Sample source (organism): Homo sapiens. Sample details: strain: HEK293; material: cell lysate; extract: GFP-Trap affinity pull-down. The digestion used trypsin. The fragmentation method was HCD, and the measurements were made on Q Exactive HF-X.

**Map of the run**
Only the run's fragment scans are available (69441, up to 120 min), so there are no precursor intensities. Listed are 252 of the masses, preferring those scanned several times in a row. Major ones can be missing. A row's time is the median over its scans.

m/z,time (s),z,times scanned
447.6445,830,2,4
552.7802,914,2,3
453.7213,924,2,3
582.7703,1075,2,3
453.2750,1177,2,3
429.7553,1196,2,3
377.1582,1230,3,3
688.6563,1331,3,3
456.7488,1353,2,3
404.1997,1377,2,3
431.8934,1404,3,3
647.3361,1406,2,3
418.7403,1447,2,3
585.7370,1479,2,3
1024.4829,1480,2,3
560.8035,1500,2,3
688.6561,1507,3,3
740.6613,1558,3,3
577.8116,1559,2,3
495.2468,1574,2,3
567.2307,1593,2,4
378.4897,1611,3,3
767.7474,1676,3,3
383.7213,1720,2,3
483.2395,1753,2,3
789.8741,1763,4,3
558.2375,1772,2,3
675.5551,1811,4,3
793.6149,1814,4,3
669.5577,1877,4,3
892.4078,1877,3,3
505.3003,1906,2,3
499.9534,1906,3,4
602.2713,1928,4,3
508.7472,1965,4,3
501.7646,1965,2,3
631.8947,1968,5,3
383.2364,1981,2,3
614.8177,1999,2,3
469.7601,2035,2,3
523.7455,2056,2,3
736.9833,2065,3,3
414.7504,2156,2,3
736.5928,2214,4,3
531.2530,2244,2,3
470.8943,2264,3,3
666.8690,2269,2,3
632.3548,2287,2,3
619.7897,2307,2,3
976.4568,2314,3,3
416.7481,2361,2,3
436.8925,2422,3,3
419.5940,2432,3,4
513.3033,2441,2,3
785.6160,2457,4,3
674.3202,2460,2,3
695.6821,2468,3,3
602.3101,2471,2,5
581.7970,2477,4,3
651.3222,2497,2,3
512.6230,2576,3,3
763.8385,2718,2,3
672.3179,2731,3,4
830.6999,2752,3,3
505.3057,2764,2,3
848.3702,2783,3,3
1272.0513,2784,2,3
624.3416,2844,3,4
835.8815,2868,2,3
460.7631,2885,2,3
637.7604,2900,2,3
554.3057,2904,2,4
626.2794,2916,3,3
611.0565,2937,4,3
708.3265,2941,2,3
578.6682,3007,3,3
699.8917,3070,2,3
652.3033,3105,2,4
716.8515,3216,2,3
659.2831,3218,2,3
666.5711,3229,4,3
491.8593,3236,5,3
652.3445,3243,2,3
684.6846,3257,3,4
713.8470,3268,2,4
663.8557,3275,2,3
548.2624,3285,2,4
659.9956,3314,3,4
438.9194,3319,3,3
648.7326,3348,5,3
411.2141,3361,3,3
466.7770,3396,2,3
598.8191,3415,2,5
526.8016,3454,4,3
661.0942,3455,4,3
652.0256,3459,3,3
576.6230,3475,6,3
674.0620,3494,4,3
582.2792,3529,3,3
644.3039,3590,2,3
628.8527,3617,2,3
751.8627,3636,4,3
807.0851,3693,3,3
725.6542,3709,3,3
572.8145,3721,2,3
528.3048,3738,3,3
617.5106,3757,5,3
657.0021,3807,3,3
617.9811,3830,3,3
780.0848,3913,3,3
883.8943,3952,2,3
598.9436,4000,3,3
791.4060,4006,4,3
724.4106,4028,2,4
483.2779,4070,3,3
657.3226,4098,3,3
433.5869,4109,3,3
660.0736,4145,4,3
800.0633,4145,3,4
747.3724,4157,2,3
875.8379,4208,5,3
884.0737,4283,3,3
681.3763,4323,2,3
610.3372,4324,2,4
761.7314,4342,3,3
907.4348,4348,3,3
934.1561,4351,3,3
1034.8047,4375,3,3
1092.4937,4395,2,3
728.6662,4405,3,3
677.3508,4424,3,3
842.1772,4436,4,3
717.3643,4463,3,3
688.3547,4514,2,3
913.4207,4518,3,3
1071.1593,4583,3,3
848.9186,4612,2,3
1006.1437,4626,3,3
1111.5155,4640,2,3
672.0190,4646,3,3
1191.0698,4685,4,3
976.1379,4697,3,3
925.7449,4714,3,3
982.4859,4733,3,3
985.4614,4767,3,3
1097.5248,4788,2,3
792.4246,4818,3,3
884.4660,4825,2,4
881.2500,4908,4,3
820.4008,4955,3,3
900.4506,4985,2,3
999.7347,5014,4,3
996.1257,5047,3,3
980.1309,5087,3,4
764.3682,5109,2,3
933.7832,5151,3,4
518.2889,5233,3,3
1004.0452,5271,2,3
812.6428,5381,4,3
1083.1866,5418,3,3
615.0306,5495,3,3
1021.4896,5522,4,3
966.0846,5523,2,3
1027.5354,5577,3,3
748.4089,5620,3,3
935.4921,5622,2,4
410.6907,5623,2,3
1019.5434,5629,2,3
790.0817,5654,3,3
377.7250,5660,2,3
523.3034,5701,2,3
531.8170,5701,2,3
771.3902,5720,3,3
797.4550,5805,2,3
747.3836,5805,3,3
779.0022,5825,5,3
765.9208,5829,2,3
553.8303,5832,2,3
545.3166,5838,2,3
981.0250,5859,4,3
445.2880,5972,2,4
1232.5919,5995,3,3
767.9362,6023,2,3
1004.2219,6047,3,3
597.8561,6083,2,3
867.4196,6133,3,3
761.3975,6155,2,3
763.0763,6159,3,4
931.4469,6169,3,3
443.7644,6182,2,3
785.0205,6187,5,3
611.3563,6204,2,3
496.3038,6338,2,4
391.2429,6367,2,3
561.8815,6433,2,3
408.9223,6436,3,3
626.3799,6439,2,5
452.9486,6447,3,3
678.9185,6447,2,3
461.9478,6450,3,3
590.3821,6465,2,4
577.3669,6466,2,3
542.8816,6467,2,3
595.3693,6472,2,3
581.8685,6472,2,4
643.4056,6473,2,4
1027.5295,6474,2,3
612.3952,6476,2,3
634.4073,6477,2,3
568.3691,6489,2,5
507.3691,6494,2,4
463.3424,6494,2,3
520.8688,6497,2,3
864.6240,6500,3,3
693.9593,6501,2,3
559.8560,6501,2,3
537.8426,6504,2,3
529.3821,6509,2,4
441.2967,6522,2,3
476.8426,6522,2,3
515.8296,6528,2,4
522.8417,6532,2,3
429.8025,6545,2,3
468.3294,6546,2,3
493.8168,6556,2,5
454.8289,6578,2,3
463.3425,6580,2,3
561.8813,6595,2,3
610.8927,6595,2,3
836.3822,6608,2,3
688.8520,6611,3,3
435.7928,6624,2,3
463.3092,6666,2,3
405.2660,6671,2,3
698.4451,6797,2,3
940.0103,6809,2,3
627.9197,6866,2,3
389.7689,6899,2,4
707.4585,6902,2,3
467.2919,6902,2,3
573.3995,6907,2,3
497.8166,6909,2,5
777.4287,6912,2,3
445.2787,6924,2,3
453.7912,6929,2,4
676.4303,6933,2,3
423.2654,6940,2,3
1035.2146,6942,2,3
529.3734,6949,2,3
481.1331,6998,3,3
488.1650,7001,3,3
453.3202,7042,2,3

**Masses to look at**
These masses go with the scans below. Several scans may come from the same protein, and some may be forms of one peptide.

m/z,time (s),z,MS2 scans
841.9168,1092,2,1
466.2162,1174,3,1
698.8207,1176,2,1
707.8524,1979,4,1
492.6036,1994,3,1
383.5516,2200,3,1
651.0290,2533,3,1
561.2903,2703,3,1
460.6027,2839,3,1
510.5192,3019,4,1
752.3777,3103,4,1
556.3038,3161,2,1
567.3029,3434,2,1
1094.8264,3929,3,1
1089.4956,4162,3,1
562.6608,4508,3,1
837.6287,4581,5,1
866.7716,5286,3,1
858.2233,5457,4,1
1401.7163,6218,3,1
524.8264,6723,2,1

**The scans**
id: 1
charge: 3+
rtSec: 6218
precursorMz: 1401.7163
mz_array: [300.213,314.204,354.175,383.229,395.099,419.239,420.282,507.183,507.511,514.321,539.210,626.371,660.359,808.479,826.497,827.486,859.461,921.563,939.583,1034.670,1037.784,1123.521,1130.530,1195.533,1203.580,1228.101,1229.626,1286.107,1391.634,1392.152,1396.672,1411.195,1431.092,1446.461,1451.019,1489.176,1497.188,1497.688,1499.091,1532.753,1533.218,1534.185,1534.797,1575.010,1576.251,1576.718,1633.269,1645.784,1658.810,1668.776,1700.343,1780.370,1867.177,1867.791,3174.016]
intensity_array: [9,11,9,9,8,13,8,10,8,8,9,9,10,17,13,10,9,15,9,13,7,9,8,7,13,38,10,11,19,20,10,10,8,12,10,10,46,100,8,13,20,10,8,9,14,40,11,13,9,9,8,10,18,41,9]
Peaks accounted for: 314.204: b3, 514.321: b5, 660.359: y6, 808.479: b8-H2O, 826.497: b8, 859.461: y8, 921.563: b9-H2O, 939.583: b9, 1034.670: b10-H2O, 1203.580: y11, 1228.101: y22++, 1391.634: y25++, 1497.188: y27++, 1497.688: y27++ M+1, 1532.753: y28++, 1576.251: y29++, 1645.784: y14, 1780.370: y33-NH3++
Best candidate: TVLLSIQALLSAPNPDDPLANDVAEQWKTNEAQAIETAR - probable

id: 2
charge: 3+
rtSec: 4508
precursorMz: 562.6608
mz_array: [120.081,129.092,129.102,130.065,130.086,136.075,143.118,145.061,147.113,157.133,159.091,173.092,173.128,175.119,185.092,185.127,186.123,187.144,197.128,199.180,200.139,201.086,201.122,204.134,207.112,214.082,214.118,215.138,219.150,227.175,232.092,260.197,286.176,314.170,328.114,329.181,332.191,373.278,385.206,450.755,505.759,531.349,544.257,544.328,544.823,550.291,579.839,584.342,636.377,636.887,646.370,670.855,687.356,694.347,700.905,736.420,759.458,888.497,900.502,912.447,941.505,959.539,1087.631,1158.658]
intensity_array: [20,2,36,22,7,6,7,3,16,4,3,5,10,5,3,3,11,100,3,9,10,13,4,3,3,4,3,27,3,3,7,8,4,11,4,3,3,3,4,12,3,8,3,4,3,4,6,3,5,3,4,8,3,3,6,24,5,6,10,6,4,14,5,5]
Peaks accounted for: 129.102: y1-H2O, 130.086: y1-NH3, 147.113: y1, 157.133: int LA-CO, 173.092: int AE-CO, 185.127: int LA, 187.144: y3++, 197.128: b2-H2O, 199.180: int IL-CO, 200.139: int AK, 201.086: int AE, 215.138: b2, 227.175: int IL, 260.197: y2, 286.176: b3, 314.170: int LAE, 329.181: int KAE, 373.278: y3, 385.206: int AEIA, 531.349: y5, 579.839: y11++, 636.377: y12++, 646.370: y6, 700.905: y13++, 736.420: y14++, 759.458: y7, 888.497: y8, 959.539: y9, 1087.631: y10, 1158.658: y11
Best candidate: TLAEIAKAELDGTILK - confident

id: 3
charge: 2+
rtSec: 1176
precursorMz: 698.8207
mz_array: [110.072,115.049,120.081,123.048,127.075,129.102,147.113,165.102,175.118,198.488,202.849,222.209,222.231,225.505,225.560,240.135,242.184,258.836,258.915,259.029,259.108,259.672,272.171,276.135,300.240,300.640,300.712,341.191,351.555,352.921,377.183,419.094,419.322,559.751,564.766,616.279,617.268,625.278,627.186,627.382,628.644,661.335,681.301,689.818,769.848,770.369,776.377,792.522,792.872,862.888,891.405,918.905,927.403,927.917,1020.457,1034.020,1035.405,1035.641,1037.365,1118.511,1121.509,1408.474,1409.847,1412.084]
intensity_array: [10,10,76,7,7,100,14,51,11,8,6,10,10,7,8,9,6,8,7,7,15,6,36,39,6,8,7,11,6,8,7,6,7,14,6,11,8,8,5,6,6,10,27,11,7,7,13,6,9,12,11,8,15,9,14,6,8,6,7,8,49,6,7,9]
Peaks accounted for: 120.081: immonium F, 129.102: y1-H2O, 147.113: y1, 259.108: b2-NH3, 276.135: b2, 377.183: b3, 616.279: y11-H2O++, 625.278: y11++, 689.818: p-H2O++, 776.377: y7, 891.405: y8, 1020.457: y9, 1121.509: y10
Best candidate: FQTEDDARTGEK - confident

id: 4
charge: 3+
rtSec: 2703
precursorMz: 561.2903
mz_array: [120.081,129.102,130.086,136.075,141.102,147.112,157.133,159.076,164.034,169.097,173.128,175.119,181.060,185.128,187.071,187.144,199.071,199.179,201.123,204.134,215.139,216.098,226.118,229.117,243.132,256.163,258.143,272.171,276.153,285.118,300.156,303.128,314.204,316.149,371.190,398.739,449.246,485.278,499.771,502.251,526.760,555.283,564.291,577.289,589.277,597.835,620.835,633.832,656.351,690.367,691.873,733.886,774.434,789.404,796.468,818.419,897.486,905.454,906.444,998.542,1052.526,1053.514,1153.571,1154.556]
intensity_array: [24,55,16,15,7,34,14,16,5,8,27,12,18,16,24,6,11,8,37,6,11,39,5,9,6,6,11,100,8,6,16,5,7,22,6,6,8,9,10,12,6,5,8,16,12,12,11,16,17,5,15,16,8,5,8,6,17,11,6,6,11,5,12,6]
Peaks accounted for: 120.081: immonium F, 129.102: y1-H2O, 130.086: y1-NH3, 147.112: y1, 199.071: b2-NH3, 216.098: b2, 258.143: y2-H2O, 276.153: y2, 285.118: b3-H2O, 303.128: b3, 314.204: int SLL, 502.251: y4, 526.760: y9++, 555.283: p-H2O+++, 577.289: y10++, 589.277: y5, 633.832: y11++, 690.367: y12++, 733.886: y13++, 789.404: y14-NH3++, 818.419: y7, 905.454: y8, 1052.526: y9, 1153.571: y10
Best candidate: SQSLLTFSTKSPEEK - confident

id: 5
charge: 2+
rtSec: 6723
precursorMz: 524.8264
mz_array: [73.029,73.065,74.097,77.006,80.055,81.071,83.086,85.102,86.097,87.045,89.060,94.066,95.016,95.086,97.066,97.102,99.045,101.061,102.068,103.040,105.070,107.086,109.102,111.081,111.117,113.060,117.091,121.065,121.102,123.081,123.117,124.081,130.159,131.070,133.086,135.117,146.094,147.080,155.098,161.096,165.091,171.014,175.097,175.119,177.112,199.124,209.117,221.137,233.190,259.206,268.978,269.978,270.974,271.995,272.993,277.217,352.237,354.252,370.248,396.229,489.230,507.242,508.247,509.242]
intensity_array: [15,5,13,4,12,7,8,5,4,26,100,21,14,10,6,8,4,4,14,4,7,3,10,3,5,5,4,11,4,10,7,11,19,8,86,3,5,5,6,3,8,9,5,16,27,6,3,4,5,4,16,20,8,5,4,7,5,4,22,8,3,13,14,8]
Peaks accounted for: none made
Best candidate: unassigned

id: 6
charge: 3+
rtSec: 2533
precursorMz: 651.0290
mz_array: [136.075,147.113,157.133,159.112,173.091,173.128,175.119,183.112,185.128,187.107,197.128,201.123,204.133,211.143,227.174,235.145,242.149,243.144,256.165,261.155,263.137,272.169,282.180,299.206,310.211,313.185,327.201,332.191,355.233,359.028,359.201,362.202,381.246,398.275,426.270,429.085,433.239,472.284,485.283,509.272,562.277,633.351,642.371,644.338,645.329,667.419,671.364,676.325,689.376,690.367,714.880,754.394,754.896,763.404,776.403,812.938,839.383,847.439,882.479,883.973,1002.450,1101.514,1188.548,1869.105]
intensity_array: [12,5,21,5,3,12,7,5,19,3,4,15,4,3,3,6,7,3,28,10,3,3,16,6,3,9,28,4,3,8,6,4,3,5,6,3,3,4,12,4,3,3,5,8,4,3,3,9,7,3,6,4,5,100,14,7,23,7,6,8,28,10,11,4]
Peaks accounted for: 147.113: y1, 157.133: a2, 185.128: b2, 187.107: y2-NH3, 197.128: int VP, 204.133: y2, 242.149: int AAV, 243.144: y3-H2O, 256.165: b3, 261.155: y3, 299.206: a4, 327.201: b4, 332.191: y4, 355.233: int LAAV, 398.275: a5, 426.270: b5, 644.338: y8, 671.364: y15++, 714.880: y16++, 754.394: y17-H2O++, 754.896: y17-NH3++, 763.404: y17++, 812.938: y18++, 882.479: y10-NH3, 883.973: y20++
Best candidate: ALAAVPSAGSVQRVPSGAAGGK - confident
Apparently also in the isolation window: ISVYYNEATGGK/2 at m/z 651.32, with 201.123: b2, 362.202: y4, 433.239: y5, 562.277: y6, 676.325: y7, 839.383: y8, 1002.450: y9, 1101.514: y10, 1188.548: y11

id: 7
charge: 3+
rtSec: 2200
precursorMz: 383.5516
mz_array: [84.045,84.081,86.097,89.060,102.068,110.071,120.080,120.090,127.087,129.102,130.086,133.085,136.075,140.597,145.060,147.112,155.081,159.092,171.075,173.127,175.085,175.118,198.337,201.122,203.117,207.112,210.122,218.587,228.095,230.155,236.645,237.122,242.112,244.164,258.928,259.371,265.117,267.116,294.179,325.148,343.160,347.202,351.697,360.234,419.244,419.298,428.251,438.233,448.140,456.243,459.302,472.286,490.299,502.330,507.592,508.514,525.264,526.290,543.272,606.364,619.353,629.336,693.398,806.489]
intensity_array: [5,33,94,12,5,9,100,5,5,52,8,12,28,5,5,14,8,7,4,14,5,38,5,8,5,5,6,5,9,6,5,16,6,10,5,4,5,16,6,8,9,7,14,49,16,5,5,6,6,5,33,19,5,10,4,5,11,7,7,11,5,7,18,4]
Peaks accounted for: 84.081: immonium K-NH3, 86.097: immonium L/I, 120.080: immonium F, 127.087: a2, 145.060: int GS, 155.081: b2, 173.127: int LS-CO, 175.118: y1, 201.122: int LS, 230.155: y4++, 242.112: b3, 325.148: b4-H2O, 343.160: b4, 347.202: y6++, 360.234: y3, 428.251: a5, 438.233: b5-H2O, 456.243: b5, 459.302: y4, 525.264: b6-H2O, 526.290: y10++, 543.272: b6, 606.364: y5, 693.398: y6, 806.489: y7
Best candidate: PGSTLSFVGKR - confident

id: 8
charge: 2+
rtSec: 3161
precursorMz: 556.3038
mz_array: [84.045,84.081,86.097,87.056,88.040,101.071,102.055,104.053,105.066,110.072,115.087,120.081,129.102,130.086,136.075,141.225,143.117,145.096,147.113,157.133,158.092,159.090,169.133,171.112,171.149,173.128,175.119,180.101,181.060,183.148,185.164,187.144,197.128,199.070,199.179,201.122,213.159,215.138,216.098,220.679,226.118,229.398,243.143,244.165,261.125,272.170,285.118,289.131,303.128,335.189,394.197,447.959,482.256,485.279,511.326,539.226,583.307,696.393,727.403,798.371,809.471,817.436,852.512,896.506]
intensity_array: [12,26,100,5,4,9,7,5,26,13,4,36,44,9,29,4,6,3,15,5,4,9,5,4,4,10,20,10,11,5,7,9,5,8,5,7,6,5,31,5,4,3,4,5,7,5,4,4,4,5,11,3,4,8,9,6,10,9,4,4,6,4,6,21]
Relative to scan 4, this peptide measures about 570.26 Da lighter. The peaks in common include that scan's b2, b3 and y1. Shifted by that mass: that scan's y8 to 335.189 (y3 here), y10 to 583.307 (y5 here).
Peaks accounted for: 84.045: immonium Q-NH3, 84.081: immonium K-NH3, 86.097: immonium L/I, 101.071: immonium Q, 120.081: immonium F, 129.102: y1-H2O, 130.086: y1-NH3, 147.113: y1, 199.070: b2-NH3, 216.098: b2, 285.118: b3-H2O, 303.128: b3, 335.189: y3, 482.256: y4, 583.307: y5, 696.393: y6, 809.471: y7, 896.506: y8
Best candidate: SQSLLTFSTK - confident

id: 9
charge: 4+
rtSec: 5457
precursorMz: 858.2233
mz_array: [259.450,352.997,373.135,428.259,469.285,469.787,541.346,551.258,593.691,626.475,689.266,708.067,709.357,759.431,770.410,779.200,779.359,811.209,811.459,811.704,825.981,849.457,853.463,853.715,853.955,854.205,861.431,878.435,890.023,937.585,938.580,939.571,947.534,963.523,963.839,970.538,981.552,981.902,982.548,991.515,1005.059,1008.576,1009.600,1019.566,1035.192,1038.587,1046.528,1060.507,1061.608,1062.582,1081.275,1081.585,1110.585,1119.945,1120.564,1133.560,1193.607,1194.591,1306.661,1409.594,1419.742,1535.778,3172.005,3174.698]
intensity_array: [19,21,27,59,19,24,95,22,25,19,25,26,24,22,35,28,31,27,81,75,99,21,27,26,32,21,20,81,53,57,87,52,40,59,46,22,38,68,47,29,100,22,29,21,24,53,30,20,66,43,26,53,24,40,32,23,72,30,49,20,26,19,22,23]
Peaks accounted for: none made
Best candidate: no peptide assigned

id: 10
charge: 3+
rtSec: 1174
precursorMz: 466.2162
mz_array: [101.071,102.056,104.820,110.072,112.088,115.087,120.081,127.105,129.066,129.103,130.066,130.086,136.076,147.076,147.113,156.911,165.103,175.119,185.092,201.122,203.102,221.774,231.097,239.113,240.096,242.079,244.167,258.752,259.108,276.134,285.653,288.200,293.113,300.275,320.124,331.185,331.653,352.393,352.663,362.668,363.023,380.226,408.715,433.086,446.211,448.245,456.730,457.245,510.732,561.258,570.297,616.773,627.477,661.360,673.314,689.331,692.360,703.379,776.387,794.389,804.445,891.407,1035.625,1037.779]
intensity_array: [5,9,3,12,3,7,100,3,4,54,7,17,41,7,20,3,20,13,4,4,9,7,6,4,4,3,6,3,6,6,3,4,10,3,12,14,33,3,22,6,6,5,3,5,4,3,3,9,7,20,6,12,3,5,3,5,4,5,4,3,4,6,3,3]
The same neutral mass as scan 3, at another charge and at about the same time. The peaks in common include that scan's b2, y1, y7 and y8.
Peaks accounted for: 101.071: immonium Q, 102.056: immonium E, 112.088: immonium R-NH3, 120.081: immonium F, 129.103: y1-H2O, 130.066: y2-NH3++, 130.086: y1-NH3, 147.113: y1, 259.108: b2-NH3, 276.134: b2, 331.185: y6++, 446.211: y8++, 510.732: y9++, 561.258: y10++, 661.360: y6, 776.387: y7, 891.407: y8
Best candidate: FQTEDDARTGEK - confident

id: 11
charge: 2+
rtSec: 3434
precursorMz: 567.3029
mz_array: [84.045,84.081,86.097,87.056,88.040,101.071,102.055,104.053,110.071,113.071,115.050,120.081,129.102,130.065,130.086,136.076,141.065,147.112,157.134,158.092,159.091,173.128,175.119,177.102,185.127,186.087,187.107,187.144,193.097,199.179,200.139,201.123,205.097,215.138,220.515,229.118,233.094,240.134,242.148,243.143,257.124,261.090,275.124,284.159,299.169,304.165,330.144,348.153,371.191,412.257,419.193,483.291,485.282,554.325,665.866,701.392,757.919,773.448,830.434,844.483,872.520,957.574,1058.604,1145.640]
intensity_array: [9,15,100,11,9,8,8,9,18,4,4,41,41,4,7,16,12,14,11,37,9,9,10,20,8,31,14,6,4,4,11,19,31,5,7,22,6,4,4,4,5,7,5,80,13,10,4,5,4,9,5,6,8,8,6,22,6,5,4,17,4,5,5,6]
Peaks accounted for: 84.045: immonium E-H2O, 84.081: immonium K-NH3, 102.055: immonium E, 120.081: immonium F, 177.102: a2, 187.107: y2, 205.097: b2, 242.148: y5++, 284.159: y3, 304.165: b3, 330.144: int EFA-H2O, 348.153: int EFA, 412.257: y4, 419.193: int EFAA, 483.291: y5, 554.325: y6, 701.392: y7, 830.434: y8
Best candidate: GFVEFAAKPPA - confident

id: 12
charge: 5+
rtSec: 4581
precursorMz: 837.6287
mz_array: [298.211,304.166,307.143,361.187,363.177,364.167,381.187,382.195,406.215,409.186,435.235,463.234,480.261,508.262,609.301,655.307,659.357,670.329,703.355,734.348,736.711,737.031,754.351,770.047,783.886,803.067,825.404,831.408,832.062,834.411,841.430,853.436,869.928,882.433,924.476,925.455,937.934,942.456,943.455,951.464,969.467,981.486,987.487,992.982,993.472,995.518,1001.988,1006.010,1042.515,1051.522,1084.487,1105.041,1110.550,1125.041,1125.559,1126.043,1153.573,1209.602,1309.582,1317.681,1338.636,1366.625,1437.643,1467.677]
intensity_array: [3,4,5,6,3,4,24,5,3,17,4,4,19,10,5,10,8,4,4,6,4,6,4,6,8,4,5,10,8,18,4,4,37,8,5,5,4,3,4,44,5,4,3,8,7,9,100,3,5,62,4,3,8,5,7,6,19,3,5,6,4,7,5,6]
Peaks accounted for: 298.211: b3, 655.307: y12++, 825.404: y16++, 882.433: y8, 943.455: y18++, 951.464: y9-H2O, 969.467: y9, 1084.487: y10, 1209.602: b22-NH3++, 1309.582: y12, 1366.625: y13, 1437.643: y14
Best candidate: LLAEPVPGIKAEPDESNARYFHVVIAGPQDSPFEGGTFK as its M+1 isotope - possible

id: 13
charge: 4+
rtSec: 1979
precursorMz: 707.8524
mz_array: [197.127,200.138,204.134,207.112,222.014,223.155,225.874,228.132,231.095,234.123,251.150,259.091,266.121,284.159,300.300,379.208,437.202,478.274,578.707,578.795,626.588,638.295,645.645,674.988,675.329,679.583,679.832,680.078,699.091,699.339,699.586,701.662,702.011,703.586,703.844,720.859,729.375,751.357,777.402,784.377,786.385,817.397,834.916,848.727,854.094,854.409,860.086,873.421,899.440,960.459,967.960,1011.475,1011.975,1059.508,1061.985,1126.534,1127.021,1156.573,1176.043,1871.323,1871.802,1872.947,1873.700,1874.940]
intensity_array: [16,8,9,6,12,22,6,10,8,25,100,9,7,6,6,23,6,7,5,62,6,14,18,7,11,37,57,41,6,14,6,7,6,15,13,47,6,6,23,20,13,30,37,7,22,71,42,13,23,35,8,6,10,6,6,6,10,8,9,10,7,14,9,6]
Peaks accounted for: 200.138: int QV-CO, 223.155: a2, 228.132: int QV, 231.095: int ET, 251.150: b2, 266.121: int HQ, 379.208: b3, 478.274: b4, 638.295: b11++, 645.645: y17+++, 679.583: y24++++, 679.832: y24++++ M+1, 680.078: y24++++ M+2, 703.586: p-NH3++++, 720.859: y13++, 751.357: y20+++, 777.402: y14++, 784.377: y21+++, 817.397: y22+++, 834.916: y15++, 860.086: y23+++, 899.440: y16++, 967.960: y17++, 1011.475: y18++, 1011.975: y18++ M+1, 1126.534: y20++, 1176.043: y21++
Best candidate: LHQVVETSHEDLPASQERSEVNPAR - probable

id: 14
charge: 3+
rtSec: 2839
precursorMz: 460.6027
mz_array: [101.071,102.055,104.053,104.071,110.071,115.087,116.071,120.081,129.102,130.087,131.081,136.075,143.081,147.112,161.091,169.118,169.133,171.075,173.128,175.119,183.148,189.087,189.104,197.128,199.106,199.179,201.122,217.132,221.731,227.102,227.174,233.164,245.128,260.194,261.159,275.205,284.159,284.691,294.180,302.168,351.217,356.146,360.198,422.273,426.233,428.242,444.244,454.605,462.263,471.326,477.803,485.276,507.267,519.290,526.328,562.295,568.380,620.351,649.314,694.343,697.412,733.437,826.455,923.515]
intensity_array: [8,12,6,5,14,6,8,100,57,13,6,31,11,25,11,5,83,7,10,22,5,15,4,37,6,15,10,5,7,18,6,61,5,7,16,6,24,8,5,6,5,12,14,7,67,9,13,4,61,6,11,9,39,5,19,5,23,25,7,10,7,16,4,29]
Peaks accounted for: 102.055: immonium E, 120.081: immonium F, 129.102: y1-H2O, 130.087: y1-NH3, 147.112: y1, 233.164: a2, 261.159: b2, 275.205: y2, 284.691: y5++, 294.180: int PVP, 356.146: int PEE, 422.273: int PPVK, 454.605: p-H2O+++, 462.263: y8++, 471.326: y4, 568.380: y5, 649.314: int PVPEEP, 697.412: y6, 826.455: y7, 923.515: y8
Best candidate: IFPVPEEPPVKK - confident
Apparently also in the isolation window: STLLFGQR/2 at m/z 461.26, with 175.119: y1, 189.087: b2, 302.168: b3, 360.198: y3, 507.267: y4, 620.351: y5

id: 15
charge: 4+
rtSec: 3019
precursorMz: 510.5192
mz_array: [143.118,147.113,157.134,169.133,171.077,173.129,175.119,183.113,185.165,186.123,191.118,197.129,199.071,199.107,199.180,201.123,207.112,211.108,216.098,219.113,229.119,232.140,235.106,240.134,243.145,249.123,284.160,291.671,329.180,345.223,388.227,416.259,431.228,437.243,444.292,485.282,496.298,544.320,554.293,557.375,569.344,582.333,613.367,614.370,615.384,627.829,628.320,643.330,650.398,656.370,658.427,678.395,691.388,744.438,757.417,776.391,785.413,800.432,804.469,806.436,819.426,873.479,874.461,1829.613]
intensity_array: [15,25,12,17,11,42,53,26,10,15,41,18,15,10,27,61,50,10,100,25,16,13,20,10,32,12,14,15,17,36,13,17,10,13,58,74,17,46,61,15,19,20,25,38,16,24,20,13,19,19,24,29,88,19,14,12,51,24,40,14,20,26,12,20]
Peaks accounted for: 147.113: y1, 199.180: a2, 243.145: y4-NH3++, 329.180: y3-NH3, 437.243: y7++, 485.282: y4-NH3, 554.293: y9++, 569.344: b5, 627.829: y10++, 656.370: b6, 744.438: y6, 757.417: a7, 785.413: b7, 873.479: y7
Best candidate: LIRGESEFSFEELRAQK - confident

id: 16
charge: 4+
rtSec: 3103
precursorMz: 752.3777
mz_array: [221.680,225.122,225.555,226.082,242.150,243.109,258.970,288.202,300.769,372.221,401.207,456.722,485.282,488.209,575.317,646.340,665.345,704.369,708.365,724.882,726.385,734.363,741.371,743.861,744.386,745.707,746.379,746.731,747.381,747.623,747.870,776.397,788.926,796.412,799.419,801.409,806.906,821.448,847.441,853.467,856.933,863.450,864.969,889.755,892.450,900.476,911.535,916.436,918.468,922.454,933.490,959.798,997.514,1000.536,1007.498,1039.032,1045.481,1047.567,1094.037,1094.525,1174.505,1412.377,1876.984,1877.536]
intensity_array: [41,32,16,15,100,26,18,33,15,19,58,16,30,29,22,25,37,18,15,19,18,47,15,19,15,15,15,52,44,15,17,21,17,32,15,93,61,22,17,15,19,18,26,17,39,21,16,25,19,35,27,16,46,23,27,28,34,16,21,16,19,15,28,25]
Peaks accounted for: 225.122: b2-NH3, 242.150: b2, 401.207: y7++, 456.722: y8-H2O++, 575.317: y5, 704.369: y6, 708.365: b6, 744.386: b13-NH3++, 747.870: p-H2O++++, 796.412: b14++, 801.409: y7, 821.448: b7, 916.436: y16++, 922.454: y24+++, 1039.032: b18++, 1045.481: y9, 1047.567: b9, 1094.525: b19-H2O++, 1174.505: y10
Best candidate: LQVTEHLPEKIESSLQEDEPENDAKK - probable

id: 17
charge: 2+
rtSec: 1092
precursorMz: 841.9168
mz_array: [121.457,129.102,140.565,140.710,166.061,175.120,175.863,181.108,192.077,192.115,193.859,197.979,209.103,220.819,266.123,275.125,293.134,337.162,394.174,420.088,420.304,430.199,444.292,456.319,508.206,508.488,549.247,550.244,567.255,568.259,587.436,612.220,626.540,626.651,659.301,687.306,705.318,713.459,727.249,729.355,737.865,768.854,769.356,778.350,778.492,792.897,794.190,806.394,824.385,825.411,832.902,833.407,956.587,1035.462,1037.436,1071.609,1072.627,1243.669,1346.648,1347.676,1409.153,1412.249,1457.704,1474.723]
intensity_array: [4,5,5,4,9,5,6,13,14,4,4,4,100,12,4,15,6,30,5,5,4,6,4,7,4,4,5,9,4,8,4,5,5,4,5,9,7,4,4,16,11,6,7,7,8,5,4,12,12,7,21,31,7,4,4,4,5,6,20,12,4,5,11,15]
Peaks accounted for: 129.102: y1-H2O, 181.108: a2, 209.103: b2, 266.123: int HQ, 337.162: b3, 456.319: y4, 612.220: b6, 713.459: y6, 727.249: b7, 729.355: y13-NH3++, 737.865: y13++, 768.854: b14++, 769.356: b14++ M+1, 806.394: y14++, 832.902: p-H2O++, 833.407: p-NH3++, 956.587: y8, 1071.609: y9, 1243.669: y11, 1346.648: y12, 1457.704: y13-NH3, 1474.723: y13
Best candidate: AHQCGDDDKTRPLVK - confident

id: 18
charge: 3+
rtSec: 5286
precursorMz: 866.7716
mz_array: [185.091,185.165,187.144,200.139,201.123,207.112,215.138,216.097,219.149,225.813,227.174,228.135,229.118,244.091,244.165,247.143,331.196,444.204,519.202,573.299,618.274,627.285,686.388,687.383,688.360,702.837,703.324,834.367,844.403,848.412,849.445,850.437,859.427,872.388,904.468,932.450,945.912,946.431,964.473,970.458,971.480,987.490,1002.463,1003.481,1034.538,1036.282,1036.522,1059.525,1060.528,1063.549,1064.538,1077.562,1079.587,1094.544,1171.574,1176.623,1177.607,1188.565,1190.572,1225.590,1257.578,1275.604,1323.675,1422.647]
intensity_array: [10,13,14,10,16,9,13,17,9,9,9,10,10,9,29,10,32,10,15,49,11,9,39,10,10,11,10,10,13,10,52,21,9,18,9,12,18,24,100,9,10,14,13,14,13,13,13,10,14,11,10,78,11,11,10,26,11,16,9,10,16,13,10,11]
Peaks accounted for: 185.091: int SP, 200.139: int AK, 201.123: int LS, 216.097: int SQ, 219.149: int FV-CO, 228.135: int IN, 229.118: int EV, 244.091: b3-H2O, 244.165: y2, 247.143: int FV, 331.196: y3, 444.204: int SQEV, 519.202: b5, 573.299: y5, 618.274: b6, 686.388: y6, 702.837: b13-H2O++, 703.324: b13-NH3++, 849.445: y7, 946.431: b9, 964.473: y8, 1060.528: y9-NH3, 1077.562: y9, 1176.623: y10, 1188.565: b11, 1257.578: b12-H2O, 1275.604: b12, 1323.675: y11
Best candidate: SSSQEVEAKELSFVLDYINQSPK - confident

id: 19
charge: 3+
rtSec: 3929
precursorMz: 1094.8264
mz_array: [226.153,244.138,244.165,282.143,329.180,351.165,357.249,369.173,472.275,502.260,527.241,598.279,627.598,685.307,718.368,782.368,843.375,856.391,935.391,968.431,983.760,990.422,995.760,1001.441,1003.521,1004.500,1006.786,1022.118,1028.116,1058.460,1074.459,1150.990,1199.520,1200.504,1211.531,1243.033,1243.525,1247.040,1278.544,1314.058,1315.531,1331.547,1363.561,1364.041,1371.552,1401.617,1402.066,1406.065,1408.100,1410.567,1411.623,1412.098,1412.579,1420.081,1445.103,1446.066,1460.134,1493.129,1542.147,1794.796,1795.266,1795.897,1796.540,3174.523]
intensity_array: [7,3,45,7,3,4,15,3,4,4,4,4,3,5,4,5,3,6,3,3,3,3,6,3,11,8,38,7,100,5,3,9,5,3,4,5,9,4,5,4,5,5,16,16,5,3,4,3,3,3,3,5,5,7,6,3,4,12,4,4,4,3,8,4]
Peaks accounted for: 226.153: y2-H2O, 244.165: y2, 282.143: int SPP, 357.249: y3, 369.173: int SPPS, 472.275: y4, 527.241: int PPSSSA, 718.368: y6-CH4SO, 782.368: y6, 856.391: y15++, 968.431: y8, 995.760: y28+++, 1028.116: y29+++, 1074.459: y19++, 1199.520: y21++, 1243.033: y22++, 1243.525: y22++ M+1, 1278.544: y23++, 1314.058: y24++, 1493.129: y28++
Best candidate: LSPPSSSAASSYSFSDLNSTRGDADM(ox)YDLPK - probable

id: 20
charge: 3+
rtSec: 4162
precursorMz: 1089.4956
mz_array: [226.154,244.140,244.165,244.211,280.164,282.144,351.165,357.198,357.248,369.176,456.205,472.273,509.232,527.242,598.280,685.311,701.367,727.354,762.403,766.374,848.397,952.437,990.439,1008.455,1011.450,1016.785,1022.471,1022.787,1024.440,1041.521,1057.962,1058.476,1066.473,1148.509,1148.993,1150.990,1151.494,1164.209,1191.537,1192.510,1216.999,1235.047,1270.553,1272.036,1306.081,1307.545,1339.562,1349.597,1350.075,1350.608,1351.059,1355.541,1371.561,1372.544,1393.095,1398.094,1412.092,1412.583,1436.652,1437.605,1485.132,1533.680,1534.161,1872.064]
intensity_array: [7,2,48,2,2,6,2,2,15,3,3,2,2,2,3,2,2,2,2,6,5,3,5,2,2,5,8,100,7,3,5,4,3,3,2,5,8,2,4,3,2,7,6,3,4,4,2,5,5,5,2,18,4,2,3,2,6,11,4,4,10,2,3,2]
Compared with scan 19, this peptide measures about 15.99 Da lighter. The peaks in common include that scan's y2, y3 and y4. Shifted by that mass, divided by the ion's charge: scan 19's y6 to 766.374, y8 to 952.437, y15++ to 848.397, y19++ to 1066.473, y21++ to 1191.537.
Peaks accounted for: 226.154: y2-H2O, 244.165: y2, 280.164: b3-H2O, 282.144: int SPP, 357.248: y3, 369.176: int SPPS, 456.205: int PPSSS, 472.273: y4, 527.242: int PPSSSA, 727.354: b8, 766.374: y6, 848.397: y15++, 952.437: y8, 990.439: y28+++, 1022.787: y29+++, 1057.962: y19-NH3++, 1066.473: y19++, 1148.993: b23-H2O++, 1191.537: y21++, 1235.047: y22++, 1270.553: y23++, 1306.081: y24++, 1307.545: b26-H2O++, 1349.597: y25++, 1393.095: y26++, 1398.094: b27++, 1436.652: y27++, 1485.132: y28++, 1533.680: y29++
Best candidate: LSPPSSSAASSYSFSDLNSTRGDADMYDLPK - confident

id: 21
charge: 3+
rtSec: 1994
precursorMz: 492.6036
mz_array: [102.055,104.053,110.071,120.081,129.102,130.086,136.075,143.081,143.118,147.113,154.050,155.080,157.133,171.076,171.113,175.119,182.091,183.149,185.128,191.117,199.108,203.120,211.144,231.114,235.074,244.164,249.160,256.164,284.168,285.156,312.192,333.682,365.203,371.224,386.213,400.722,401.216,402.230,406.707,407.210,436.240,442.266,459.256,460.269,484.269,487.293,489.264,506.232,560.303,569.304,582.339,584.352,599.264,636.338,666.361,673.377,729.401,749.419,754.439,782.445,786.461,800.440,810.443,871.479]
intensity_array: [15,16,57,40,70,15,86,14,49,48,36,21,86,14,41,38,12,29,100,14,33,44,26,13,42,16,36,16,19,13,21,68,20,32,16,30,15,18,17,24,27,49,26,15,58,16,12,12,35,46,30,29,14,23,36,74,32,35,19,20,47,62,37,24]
Peaks accounted for: 102.055: immonium E, 175.119: y1, 249.160: b4++, 284.168: b5-NH3++, 285.156: y5++, 333.682: y6++, 401.216: y3, 569.304: y5, 584.352: b5, 666.361: y6, 810.443: b7
Best candidate: LRVQSPEPPAPER - confident
Apparently also in the isolation window: LAAFGQLHK/2 at m/z 492.78, with 147.113: y1, 185.128: b2, 256.164: b3, 582.339: y5, 729.401: y6, 800.440: y7, 871.479: y8

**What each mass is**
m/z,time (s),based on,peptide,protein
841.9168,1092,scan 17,AHQCGDDDKTRPLVK,TRIR
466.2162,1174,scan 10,FQTEDDARTGEK,SCRIB
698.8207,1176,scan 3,FQTEDDARTGEK,SCRIB
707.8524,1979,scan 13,LHQVVETSHEDLPASQERSEVNPAR,BUB1
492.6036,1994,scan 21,LRVQSPEPPAPER,SCRIB
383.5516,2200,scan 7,PGSTLSFVGKR,TRIR
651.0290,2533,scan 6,ALAAVPSAGSVQRVPSGAAGGK,SCRIB
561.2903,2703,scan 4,SQSLLTFSTKSPEEK,WDR75
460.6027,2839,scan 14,IFPVPEEPPVKK,ZBED1
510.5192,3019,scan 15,LIRGESEFSFEELRAQK,BUB1
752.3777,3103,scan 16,LQVTEHLPEKIESSLQEDEPENDAKK,TIMMDC1
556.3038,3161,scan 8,SQSLLTFSTK,WDR75
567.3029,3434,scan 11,GFVEFAAKPPA,PSPC1
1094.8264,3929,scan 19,LSPPSSSAASSYSFSDLNSTRGDADM(ox)YDLPK,EMD
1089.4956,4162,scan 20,LSPPSSSAASSYSFSDLNSTRGDADMYDLPK,EMD
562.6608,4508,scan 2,TLAEIAKAELDGTILK,PSPC1
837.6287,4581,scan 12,LLAEPVPGIKAEPDESNARYFHVVIAGPQDSPFEGGTFK as its M+1 isotope (uncertain),"UBE2N, if the peptide is right"
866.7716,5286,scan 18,SSSQEVEAKELSFVLDYINQSPK,WDR75
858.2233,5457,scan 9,no label,-
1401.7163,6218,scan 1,TVLLSIQALLSAPNPDDPLANDVAEQWKTNEAQAIETAR,UBE2N
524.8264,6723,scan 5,no label,-

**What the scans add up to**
- Scans 2 and 11: 2 peptides of Paraspeckle component 1 (PSPC1, Q8WXF1). These scans cover residues 128-143 and 199-209 of its 523 residues.
- Scans 3, 6, 10 and 21: 3 peptides of Protein scribble homolog (SCRIB, Q14160). These scans cover residues 398-409, 1270-1291 and 1471-1483 of its 1655 residues.
- Scans 4, 8 and 18: 3 peptides of WD repeat-containing protein 75 (WDR75, Q8IWA0). These scans cover residues 137-159 and 662-676 of its 830 residues.
- Scans 7 and 17: 2 peptides of Telomerase RNA component interacting RNase (TRIR, Q9BQ61). These scans cover residues 109-119 and 162-176 of its 176 residues.
- Scans 13 and 15: 2 peptides of Mitotic checkpoint serine/threonine-protein kinase BUB1 (BUB1, O43683). These scans cover residues 242-258 and 300-324 of its 1085 residues.